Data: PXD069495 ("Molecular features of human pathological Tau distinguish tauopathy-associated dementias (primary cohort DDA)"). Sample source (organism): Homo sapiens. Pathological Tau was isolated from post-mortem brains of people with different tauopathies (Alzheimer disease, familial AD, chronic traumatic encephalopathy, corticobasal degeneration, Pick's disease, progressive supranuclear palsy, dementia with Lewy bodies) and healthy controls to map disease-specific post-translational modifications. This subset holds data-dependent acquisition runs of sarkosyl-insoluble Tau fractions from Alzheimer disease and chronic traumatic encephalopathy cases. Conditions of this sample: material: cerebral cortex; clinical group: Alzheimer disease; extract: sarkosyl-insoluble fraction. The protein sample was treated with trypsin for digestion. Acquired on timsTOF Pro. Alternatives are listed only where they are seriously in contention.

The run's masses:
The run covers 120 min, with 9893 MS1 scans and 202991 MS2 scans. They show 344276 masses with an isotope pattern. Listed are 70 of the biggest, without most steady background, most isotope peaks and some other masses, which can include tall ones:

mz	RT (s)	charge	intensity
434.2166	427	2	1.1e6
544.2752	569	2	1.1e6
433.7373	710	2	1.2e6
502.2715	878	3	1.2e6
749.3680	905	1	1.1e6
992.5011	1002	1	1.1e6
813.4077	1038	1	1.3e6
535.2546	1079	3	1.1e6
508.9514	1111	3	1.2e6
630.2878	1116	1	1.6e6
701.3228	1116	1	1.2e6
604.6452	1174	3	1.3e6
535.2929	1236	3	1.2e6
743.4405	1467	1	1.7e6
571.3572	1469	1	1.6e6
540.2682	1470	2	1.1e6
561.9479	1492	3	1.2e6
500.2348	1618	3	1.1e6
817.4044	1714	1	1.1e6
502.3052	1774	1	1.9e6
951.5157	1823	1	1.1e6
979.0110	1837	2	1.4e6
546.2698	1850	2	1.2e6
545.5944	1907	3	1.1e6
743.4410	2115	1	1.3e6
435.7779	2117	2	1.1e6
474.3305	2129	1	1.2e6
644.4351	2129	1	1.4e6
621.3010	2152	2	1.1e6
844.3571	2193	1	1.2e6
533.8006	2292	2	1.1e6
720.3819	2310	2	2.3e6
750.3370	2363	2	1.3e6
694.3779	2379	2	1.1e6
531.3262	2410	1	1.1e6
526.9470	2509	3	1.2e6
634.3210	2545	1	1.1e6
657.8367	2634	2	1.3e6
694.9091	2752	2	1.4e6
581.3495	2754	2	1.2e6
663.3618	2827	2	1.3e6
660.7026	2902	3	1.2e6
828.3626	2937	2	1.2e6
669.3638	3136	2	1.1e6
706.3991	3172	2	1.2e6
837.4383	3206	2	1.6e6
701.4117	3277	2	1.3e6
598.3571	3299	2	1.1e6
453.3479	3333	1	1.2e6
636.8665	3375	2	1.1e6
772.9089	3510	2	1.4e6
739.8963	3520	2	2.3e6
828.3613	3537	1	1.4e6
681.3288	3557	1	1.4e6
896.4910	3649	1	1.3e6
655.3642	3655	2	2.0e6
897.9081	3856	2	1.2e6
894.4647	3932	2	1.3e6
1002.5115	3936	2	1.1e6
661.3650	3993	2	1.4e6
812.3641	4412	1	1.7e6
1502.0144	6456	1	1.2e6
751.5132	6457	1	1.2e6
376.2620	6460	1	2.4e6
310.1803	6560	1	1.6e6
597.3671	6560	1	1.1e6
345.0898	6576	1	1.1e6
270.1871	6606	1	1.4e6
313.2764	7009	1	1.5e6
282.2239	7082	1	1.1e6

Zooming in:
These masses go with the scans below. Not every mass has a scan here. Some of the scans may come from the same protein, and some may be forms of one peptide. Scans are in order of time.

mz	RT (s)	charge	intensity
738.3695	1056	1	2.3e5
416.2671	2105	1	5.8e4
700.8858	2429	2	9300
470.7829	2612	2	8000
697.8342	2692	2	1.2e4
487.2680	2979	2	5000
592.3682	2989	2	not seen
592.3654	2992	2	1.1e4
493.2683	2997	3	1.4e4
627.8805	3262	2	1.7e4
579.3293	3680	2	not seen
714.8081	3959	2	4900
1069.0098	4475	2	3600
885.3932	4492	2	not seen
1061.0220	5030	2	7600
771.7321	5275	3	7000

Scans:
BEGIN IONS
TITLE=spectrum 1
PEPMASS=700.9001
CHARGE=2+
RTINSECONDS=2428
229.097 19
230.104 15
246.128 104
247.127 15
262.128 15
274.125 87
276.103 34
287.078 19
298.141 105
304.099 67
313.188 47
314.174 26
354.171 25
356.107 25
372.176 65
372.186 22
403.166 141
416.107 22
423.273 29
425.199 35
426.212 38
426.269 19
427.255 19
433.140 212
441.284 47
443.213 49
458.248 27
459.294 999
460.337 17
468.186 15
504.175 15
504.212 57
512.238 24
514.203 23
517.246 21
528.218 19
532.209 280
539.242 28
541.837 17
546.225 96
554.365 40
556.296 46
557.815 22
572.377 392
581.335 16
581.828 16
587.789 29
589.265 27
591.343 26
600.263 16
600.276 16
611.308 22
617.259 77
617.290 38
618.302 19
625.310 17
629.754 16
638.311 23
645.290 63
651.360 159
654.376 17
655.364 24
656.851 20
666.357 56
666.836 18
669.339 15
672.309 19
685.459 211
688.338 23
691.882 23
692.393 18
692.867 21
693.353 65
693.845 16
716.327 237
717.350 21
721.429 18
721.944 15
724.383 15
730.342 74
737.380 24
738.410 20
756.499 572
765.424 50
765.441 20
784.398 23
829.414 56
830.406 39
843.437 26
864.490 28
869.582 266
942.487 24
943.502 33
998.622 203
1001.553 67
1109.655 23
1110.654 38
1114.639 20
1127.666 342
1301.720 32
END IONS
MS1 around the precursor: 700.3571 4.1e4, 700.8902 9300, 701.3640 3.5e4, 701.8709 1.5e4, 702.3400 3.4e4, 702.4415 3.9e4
First choice: VC[Propionamide]EEIAIIPSKK
Confidence: high
Source protein: Small ribosomal subunit protein eS17 (RPS17, P08708)
Peak annotations:
ion	m/z
a2	246.128
b2	274.125
internal C[Propionamide]E-CO	276.103
internal C[Propionamide]E	304.099
internal PSK	313.188
internal EEI	372.176
b3	403.166
internal IPSK	426.269
internal EIAI	427.255
internal C[Propionamide]EE	433.140
y4-H2O	441.284
internal EEIA	443.213
y4	459.294
a4	504.212
b4-H2O	514.203
b4	532.209
internal C[Propionamide]EEI	546.225
y5-H2O	554.365
y5	572.377
b5	645.290
y11(2+)	651.360
y6	685.459
a6	688.338
precursor-H2O(2+)	691.882
b6	716.327
y7	756.499
b7	829.414
y8	869.582
b8	942.487
y9	998.622
y10-H2O	1109.655
y10-NH3	1110.654
y10	1127.666
y11	1301.720

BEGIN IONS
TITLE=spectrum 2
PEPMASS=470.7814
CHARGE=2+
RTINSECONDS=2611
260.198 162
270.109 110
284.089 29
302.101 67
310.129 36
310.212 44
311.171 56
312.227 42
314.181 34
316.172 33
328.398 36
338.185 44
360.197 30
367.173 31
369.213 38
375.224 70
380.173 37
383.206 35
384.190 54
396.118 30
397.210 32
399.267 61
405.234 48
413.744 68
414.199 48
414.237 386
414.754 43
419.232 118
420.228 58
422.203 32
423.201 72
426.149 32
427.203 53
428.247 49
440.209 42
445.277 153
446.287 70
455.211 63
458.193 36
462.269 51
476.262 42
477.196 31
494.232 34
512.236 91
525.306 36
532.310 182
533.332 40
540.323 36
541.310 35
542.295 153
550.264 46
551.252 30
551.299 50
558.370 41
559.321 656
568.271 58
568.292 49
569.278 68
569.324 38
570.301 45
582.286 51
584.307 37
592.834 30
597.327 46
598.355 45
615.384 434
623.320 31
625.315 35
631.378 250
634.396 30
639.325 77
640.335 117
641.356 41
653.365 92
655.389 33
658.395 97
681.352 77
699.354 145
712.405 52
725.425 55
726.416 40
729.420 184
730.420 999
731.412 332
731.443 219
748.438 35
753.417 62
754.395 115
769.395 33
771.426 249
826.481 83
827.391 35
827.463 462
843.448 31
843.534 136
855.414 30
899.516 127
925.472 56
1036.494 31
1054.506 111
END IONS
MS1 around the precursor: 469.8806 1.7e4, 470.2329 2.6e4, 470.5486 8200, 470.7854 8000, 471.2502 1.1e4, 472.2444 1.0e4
First choice: LPDGIGQLK
Confidence: high
Source protein: Protein scribble homolog (SCRIB, Q14160)
Peak annotations:
ion	m/z
y2	260.198
internal PDG	270.109
y8-H2O(2+)	405.234
y8(2+)	414.237
y4-NH3	428.247
y4	445.277
precursor-NH3(2+)	462.269
y5	558.370
internal PDGIGQ	568.271
y6-NH3	598.355
y6	615.384
a7	653.365
b7	681.352
y7-H2O	712.405
y7	730.420
y8	827.463

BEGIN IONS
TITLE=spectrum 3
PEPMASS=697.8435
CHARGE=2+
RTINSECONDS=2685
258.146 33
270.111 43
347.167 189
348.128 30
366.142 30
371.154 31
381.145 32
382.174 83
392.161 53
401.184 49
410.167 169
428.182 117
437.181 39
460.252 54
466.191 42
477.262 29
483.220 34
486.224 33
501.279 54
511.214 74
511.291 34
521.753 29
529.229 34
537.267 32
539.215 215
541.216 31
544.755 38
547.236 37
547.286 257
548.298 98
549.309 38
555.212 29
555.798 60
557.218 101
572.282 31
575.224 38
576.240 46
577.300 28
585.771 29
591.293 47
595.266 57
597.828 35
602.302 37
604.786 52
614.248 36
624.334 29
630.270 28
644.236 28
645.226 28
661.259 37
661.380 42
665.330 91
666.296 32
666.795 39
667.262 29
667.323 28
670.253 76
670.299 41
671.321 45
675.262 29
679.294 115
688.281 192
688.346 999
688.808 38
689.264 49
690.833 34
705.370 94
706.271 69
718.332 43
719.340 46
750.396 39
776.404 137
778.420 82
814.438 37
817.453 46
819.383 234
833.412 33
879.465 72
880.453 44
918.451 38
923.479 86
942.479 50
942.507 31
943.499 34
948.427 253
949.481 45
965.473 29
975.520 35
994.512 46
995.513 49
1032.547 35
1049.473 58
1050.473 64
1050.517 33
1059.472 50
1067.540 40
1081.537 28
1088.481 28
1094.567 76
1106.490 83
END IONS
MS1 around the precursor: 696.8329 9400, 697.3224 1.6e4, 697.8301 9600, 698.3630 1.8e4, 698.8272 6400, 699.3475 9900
First choice: GQQSAFAGATGPFR
Confidence: fairly high
Source protein: E3 ubiquitin-protein ligase RNF34 (RNF34, Q969K3)
Peak annotations:
ion	m/z
b4	401.184
y5	577.300
y7-NH3	688.346
y7	705.370
y8	776.404
y9	923.479
y10	994.512
y10 iso1	995.513
y11	1081.537
Probable second peptide in the scan: EGTGTEMPMIGDR (2+), giving y3 347.167, y4 460.252, y5 591.293, b7 706.271, y7 819.383, y8 948.427, y9 1049.473

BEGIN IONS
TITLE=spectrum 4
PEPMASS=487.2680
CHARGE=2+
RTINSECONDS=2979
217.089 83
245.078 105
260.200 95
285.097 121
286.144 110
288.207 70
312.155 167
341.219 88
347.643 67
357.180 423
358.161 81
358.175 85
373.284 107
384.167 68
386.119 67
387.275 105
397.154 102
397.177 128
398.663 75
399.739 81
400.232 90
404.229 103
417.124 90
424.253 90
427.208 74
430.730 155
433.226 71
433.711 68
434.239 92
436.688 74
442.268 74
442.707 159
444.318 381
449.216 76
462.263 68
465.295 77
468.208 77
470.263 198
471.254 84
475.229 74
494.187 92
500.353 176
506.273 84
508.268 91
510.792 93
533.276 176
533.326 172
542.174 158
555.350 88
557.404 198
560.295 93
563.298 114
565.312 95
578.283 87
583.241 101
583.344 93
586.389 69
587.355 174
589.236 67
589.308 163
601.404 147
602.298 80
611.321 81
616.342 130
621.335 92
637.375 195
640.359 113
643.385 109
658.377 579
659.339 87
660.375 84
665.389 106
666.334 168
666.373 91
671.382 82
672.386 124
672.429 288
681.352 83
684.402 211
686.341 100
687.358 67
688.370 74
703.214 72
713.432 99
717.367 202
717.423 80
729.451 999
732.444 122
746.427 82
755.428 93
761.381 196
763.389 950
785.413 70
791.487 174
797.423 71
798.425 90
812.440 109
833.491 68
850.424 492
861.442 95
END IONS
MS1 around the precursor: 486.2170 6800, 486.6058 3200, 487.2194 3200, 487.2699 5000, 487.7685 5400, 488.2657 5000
First choice: DEGDIALLK
Confidence: high
Source protein: 26S proteasome regulatory subunit 7 (PSMC2, P35998)
Peak annotations:
ion	m/z
b2	245.078
y2	260.200
y3	373.284
b4	417.124
y4	444.318
y5	557.404
b6-H2O	583.241
y6	672.429
y7	729.451

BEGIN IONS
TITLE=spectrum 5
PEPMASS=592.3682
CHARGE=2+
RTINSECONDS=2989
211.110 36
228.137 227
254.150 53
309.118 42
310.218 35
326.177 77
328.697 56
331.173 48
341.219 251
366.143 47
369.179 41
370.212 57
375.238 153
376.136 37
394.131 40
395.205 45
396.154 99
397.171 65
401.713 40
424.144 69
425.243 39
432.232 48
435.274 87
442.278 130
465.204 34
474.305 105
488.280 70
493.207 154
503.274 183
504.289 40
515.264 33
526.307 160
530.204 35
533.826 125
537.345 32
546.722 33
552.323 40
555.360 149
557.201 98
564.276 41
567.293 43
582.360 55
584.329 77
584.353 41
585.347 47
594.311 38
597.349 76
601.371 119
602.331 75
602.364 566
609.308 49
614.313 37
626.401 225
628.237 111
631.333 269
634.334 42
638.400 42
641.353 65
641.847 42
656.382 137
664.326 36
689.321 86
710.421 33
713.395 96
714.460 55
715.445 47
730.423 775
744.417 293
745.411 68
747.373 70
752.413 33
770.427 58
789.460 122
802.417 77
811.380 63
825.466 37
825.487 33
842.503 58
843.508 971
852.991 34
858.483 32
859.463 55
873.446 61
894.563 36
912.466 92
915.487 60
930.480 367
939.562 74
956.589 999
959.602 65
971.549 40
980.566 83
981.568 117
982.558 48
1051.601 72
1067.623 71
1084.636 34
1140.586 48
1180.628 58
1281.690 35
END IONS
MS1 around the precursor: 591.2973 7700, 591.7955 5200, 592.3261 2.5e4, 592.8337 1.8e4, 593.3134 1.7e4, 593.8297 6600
First choice: VQILQQVTVR
Confidence: high
Source protein: Endophilin-A1 (SH3GL2, Q99962)
Peak annotations:
ion	m/z
b2-NH3	211.110
b2	228.137
b3	341.219
internal LQQ	370.212
y3	375.238
y4	474.305
y9-H2O(2+)	533.826
b5	582.360
y5-H2O	584.353
y5	602.364
b6	710.421
y6-NH3	713.395
y6	730.423
y7-H2O	825.487
y7	843.508
y8-NH3	939.562
y8	956.589
y9-NH3	1067.623

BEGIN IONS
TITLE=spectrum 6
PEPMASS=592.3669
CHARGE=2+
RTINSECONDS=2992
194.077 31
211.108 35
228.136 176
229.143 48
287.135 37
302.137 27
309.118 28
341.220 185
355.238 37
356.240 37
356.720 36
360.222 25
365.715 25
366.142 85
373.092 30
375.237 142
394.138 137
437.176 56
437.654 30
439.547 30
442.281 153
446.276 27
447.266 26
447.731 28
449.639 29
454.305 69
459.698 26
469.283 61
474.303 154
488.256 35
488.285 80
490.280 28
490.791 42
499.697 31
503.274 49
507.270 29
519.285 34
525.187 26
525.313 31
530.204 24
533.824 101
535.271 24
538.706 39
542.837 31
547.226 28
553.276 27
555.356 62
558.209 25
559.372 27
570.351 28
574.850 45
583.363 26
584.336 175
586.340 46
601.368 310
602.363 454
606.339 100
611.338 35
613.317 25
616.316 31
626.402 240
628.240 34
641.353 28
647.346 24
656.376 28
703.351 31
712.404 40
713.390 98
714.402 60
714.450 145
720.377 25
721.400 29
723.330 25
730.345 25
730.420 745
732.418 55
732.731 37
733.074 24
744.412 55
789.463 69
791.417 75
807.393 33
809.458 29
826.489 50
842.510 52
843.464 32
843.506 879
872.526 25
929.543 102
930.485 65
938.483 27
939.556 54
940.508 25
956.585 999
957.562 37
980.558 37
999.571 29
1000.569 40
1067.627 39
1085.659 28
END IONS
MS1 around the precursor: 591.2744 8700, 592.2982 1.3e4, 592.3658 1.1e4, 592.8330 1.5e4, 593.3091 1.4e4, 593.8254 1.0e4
Same precursor as scan 5 and at about the same time. Shared peaks include scan 5's b2, b3, y3, y4, y5, y6, y7 and y8.
First choice: VQILQQVTVR
Confidence: high
Source protein: Endophilin-A1 (SH3GL2, Q99962)
Peak annotations:
ion	m/z
b2-NH3	211.108
b2	228.136
b3	341.220
internal QIL	355.238
y6(2+)	365.715
y3	375.237
b4	454.305
y4	474.303
y9-H2O(2+)	533.824
y9(2+)	542.837
precursor-H2O(2+)	583.363
y5	602.363
y6-H2O	712.404
y6-NH3	713.390
y6	730.420
y7-NH3	826.489
y7	843.506
y8-NH3	939.556
y8	956.585
y9-NH3	1067.627

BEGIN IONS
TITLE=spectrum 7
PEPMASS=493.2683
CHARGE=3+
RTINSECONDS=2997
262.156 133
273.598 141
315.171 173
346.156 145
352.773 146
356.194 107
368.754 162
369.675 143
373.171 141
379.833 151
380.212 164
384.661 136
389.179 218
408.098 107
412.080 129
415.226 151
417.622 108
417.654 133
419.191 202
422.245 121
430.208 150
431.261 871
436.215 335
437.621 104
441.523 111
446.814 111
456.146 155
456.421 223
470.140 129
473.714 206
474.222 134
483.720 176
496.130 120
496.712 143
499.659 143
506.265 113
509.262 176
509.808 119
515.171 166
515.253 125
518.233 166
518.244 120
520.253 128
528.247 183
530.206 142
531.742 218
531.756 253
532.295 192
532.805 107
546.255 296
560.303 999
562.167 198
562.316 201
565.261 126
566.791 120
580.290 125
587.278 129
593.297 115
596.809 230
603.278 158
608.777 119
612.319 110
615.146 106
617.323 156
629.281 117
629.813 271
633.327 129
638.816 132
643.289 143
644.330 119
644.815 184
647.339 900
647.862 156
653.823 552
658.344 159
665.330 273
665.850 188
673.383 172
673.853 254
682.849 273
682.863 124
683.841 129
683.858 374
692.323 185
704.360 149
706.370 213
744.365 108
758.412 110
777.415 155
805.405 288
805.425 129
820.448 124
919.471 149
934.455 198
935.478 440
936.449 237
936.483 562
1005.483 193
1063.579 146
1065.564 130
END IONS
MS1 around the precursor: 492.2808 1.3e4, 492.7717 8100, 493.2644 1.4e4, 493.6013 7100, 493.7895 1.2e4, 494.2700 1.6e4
First choice: IATEKDFLEAVNK
Confidence: high
Source protein: 26S proteasome regulatory subunit 7 (PSMC2, P35998)
Peak annotations:
ion	m/z
internal EKD	373.171
b4	415.226
y4	431.261
internal TEKD	474.222
y9(2+)	532.295
y5	560.303
y10(2+)	596.809
y11-NH3(2+)	638.816
y11(2+)	647.339
b6	658.344
y6	673.383
y12-H2O(2+)	673.853
y12(2+)	682.863
a7	777.415
b7	805.405
y7	820.448
y8	935.478
y9	1063.579

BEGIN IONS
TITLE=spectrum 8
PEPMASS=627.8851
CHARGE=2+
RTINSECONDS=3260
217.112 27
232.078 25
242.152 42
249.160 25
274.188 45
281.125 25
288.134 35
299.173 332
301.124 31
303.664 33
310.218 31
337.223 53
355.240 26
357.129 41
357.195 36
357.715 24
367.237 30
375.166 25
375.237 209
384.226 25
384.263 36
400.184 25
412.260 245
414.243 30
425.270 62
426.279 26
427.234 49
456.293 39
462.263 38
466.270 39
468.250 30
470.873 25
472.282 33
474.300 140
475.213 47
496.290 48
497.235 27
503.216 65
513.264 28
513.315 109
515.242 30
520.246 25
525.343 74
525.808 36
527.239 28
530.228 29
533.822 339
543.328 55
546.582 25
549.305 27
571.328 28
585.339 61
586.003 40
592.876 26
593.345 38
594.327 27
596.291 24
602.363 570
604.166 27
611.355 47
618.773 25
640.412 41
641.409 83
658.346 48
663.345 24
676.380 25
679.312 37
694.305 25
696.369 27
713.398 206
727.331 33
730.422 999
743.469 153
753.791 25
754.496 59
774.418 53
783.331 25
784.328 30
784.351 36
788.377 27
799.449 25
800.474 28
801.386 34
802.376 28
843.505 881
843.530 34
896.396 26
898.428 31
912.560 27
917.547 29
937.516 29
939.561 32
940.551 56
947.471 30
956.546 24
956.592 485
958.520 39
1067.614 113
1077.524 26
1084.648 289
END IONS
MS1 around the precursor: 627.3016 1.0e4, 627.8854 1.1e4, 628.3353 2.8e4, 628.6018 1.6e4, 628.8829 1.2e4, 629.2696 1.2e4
Compared with scan 5, this peptide measures about 71.03 Da heavier. Shared peaks include that scan's y3, y4, y5, y6, y7 and y8. Shifted by that mass: scan 5's b2 to 299.173 (b3 here), b3 to 412.260 (b4 here).
First choice: AVQILQQVTVR
Confidence: high
Source protein: Endophilin-A1 (SH3GL2, Q99962)
Peak annotations:
ion	m/z
internal QI	242.152
y2	274.188
b3	299.173
y3	375.237
a4	384.263
b4	412.260
y4-H2O	456.293
y4	474.300
b5	525.343
y9-H2O(2+)	533.822
y5-NH3	585.339
y5	602.363
y6-NH3	713.398
y6	730.422
y7	843.505
y8-NH3	939.561
y8	956.592
y9-NH3	1067.614
y9	1084.648

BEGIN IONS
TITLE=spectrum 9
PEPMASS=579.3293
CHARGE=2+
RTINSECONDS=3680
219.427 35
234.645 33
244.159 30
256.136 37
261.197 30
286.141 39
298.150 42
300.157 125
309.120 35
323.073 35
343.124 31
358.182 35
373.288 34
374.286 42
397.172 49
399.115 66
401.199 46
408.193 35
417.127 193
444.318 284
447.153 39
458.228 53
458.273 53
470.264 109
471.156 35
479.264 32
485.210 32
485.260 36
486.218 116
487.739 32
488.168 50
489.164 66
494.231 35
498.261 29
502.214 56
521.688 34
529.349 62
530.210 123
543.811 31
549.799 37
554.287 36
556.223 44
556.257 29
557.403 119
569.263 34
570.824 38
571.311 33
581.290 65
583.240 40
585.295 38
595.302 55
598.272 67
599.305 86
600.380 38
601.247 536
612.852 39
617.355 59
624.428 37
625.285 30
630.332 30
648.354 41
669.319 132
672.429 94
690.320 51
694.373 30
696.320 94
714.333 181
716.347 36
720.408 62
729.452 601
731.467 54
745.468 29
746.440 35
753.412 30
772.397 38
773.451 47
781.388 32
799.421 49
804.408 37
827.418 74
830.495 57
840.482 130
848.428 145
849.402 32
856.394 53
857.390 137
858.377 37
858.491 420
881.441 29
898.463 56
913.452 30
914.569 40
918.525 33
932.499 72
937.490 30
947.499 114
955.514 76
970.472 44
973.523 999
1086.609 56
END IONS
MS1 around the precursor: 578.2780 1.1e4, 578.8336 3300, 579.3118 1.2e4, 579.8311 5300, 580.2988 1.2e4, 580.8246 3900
Compared with scan 4, this peptide measures about 184.12 Da heavier. Shared peaks include scan 4's y4, y5, y6 and y7. Shifted by that mass: scan 4's b4 to 601.247 (b6 here).
First choice: ALDEGDIALLK
Confidence: high
Source protein: 26S proteasome regulatory subunit 7 (PSMC2, P35998)
Peak annotations:
ion	m/z
internal GDI	286.141
b3	300.157
internal DEGD	417.127
y4	444.318
a5	458.228
b5	486.218
y10(2+)	543.811
y5	557.403
b6-H2O	583.240
b6	601.247
y6	672.429
b7-H2O	696.320
b7	714.333
y7	729.452
y8-H2O	840.482
y8	858.491
b9	898.463
y9-H2O	955.514
y9	973.523
y10	1086.609

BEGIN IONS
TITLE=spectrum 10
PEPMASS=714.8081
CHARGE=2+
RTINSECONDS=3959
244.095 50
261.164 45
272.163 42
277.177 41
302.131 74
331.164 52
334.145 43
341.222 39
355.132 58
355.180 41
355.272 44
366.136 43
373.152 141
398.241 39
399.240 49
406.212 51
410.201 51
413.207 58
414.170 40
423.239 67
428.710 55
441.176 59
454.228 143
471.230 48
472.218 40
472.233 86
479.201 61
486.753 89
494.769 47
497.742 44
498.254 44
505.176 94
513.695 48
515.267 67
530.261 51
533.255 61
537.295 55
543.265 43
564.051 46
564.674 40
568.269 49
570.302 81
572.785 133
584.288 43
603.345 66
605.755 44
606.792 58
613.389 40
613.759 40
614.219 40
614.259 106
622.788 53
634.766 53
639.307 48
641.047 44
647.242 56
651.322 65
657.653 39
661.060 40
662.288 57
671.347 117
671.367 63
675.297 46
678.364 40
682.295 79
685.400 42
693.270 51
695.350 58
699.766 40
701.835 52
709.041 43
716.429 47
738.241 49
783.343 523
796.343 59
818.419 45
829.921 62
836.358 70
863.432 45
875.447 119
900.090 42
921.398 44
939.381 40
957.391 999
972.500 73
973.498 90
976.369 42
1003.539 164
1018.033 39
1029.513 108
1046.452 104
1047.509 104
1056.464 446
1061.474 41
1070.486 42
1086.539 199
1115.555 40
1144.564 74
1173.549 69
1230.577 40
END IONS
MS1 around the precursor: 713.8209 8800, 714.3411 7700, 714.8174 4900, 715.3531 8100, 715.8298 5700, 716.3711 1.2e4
First choice: DAWVC[Propionamide]TNDMFR
Confidence: high
Source protein: Nuclear transport factor 2 (NUTF2, P61970)
Peak annotations:
ion	m/z
b3	373.152
b4	472.218
y7(2+)	479.201
y5	682.295
y6	783.343
y7-H2O	939.381
y7	957.391
b8	976.369
y8	1056.464

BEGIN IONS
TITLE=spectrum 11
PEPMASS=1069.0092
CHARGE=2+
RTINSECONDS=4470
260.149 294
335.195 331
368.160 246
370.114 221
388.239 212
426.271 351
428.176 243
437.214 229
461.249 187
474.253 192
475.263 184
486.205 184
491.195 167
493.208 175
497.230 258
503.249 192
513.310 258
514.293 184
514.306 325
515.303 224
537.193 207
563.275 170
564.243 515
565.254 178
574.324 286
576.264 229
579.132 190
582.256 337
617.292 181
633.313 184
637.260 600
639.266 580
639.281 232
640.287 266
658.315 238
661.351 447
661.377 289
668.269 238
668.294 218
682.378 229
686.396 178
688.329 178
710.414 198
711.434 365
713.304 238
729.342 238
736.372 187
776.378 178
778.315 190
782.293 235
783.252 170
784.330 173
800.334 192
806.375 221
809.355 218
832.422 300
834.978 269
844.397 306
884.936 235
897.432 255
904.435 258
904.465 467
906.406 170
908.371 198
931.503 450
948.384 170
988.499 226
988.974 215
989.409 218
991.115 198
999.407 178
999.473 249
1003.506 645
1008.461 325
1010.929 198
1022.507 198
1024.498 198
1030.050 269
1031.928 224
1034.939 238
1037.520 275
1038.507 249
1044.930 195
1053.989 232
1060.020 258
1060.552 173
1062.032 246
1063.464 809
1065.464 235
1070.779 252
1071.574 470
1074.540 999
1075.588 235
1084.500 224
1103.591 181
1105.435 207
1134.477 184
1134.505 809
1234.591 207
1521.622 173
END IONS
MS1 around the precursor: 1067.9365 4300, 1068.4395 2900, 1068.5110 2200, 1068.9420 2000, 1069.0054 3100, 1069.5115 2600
First choice: FVVDLSDQVAPTDIEEGM[Oxidation]R
Confidence: fairly high
Source protein: 26S proteasome regulatory subunit 7 (PSMC2, P35998)
Peak annotations:
ion	m/z
y4-NH3	491.195
b5	574.324
y11(2+)	617.292
y5	637.260
b6	661.351
b7	776.378
b8	904.435
y9-CH4SO	999.473
b9	1003.506
y9	1063.464
b10	1074.540
y10	1134.505

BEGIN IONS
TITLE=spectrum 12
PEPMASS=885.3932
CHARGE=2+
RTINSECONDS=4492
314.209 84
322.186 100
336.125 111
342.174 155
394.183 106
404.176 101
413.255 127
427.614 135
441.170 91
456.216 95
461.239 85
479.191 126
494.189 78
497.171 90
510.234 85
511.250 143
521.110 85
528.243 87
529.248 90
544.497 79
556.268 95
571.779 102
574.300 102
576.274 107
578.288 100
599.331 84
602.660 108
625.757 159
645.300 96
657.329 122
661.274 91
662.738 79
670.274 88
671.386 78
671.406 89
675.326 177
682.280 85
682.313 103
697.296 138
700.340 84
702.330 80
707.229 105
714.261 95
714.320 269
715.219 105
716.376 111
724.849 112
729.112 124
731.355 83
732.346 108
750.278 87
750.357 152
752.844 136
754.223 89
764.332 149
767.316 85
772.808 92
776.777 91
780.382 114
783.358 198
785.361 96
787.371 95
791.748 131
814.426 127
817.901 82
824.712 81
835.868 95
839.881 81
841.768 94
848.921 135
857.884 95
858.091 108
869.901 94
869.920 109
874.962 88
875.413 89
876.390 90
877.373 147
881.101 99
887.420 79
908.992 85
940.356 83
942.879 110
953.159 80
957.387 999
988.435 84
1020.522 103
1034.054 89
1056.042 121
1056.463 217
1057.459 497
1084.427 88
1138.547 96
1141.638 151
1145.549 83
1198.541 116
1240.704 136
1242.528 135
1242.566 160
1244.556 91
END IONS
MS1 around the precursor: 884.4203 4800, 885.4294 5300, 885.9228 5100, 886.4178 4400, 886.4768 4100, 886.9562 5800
Compared with scan 10, this peptide measures about 341.17 Da heavier. Recurring here: that scan's y6, y7, y7(2+) and y8. Moved by the same mass: that scan's b3 to 714.320 (b6 here).
First choice: NINDAWVC[Propionamide]TNDMFR
Confidence: fairly high
Source protein: Nuclear transport factor 2 (NUTF2, P61970)
Peak annotations:
ion	m/z
y2	322.186
b3	342.174
y7(2+)	479.191
b5-H2O	510.234
b5	528.243
b6-NH3	697.296
b6	714.320
y6	783.358
precursor-H2O(2+)	876.390
y7-NH3	940.356
y7	957.387
y8	1056.463
y9	1242.528

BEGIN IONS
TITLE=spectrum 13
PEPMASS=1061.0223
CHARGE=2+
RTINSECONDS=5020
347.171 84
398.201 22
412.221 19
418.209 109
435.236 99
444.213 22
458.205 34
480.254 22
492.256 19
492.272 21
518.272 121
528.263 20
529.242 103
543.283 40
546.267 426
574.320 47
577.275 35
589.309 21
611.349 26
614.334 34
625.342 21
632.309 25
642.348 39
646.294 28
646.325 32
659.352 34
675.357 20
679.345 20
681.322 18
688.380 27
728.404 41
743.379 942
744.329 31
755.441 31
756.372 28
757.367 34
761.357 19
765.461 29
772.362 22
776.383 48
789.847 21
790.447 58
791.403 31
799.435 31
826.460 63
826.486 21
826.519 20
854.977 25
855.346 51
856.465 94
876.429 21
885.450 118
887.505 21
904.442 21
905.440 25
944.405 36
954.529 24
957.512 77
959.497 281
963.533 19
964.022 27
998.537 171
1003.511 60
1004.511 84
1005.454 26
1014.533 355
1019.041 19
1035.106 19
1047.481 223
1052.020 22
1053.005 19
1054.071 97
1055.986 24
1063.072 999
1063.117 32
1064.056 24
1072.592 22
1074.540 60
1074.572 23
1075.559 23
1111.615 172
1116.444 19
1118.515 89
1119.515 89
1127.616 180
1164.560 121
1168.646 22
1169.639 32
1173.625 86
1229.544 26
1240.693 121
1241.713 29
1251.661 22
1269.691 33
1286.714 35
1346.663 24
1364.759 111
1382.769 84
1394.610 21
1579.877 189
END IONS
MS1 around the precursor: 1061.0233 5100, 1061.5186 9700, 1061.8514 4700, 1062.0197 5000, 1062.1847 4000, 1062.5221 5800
Compared with scan 11, this peptide measures about 15.97 Da lighter. Recurring here: that scan's b5, b7, b8, b9 and b10. Moved by the same mass: scan 11's y9 to 1047.481, y10 to 1118.515.
First choice: FVVDLSDQVAPTDIEEGMR
Confidence: fairly high
Source protein: 26S proteasome regulatory subunit 7 (PSMC2, P35998)
Peak annotations:
ion	m/z
b5	574.320
b7	776.383
b8	904.442
b9	1003.511
y9	1047.481
b10	1074.540
y10	1118.515
y10 iso1	1119.515
Probable second peptide in the scan: NFPPSQDASGDLYTTSSQLTLPATQC[Propionamide]LAGK (3+), giving y7 791.403, b9 944.405, y9 959.497, y11 1173.625, b12 1229.544, y12 1286.714

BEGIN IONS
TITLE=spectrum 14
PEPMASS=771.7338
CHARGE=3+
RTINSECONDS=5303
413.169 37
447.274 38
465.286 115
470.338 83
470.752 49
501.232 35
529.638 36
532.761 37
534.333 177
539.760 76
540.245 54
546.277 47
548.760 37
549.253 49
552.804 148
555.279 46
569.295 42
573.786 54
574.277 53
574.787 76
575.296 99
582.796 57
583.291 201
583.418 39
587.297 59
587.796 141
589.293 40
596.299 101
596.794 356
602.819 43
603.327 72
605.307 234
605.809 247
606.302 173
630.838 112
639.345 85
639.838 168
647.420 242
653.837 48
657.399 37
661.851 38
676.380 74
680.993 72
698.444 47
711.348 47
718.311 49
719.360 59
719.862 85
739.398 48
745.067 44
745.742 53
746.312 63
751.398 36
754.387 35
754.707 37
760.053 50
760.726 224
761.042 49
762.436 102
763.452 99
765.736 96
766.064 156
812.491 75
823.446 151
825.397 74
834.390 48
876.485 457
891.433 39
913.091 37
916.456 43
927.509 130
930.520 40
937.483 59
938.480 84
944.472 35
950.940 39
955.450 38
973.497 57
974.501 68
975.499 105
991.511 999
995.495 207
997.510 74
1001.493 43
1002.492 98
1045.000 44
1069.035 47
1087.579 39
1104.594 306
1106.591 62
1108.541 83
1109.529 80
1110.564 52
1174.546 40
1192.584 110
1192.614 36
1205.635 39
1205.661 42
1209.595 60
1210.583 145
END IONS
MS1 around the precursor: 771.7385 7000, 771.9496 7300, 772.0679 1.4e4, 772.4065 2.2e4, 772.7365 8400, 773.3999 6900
First choice: unknown

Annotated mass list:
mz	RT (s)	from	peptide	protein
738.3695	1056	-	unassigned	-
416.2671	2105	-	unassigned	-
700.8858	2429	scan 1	VC[Propionamide]EEIAIIPSKK	RPS17
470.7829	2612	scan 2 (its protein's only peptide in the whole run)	LPDGIGQLK	SCRIB (rests on one peptide)
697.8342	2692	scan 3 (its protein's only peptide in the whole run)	GQQSAFAGATGPFR	RNF34 (rests on one peptide)
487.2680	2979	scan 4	DEGDIALLK	PSMC2
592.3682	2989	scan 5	VQILQQVTVR	SH3GL2
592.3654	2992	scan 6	VQILQQVTVR	SH3GL2
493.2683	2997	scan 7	IATEKDFLEAVNK	PSMC2
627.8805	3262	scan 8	AVQILQQVTVR	SH3GL2
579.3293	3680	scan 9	ALDEGDIALLK	PSMC2
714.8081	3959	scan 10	DAWVC[Propionamide]TNDMFR	NUTF2
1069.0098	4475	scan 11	FVVDLSDQVAPTDIEEGM[Oxidation]R	PSMC2
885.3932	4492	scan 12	NINDAWVC[Propionamide]TNDMFR	NUTF2
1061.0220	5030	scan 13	FVVDLSDQVAPTDIEEGMR	PSMC2
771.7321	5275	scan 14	unassigned	-

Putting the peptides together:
- Scans 4, 7, 9, 11 and 13: 4 peptides of 26S proteasome regulatory subunit 7 (PSMC2, P35998). These scans cover residues 24-34, 121-139 and 403-415 of its 433 residues.
- Scans 5, 6 and 8: 2 peptides of Endophilin-A1 (SH3GL2, Q99962). These scans cover residues 229-239 of its 352 residues.
- Scans 10 and 12: 2 peptides of Nuclear transport factor 2 (NUTF2, P61970). These scans cover residues 107-120 of its 127 residues.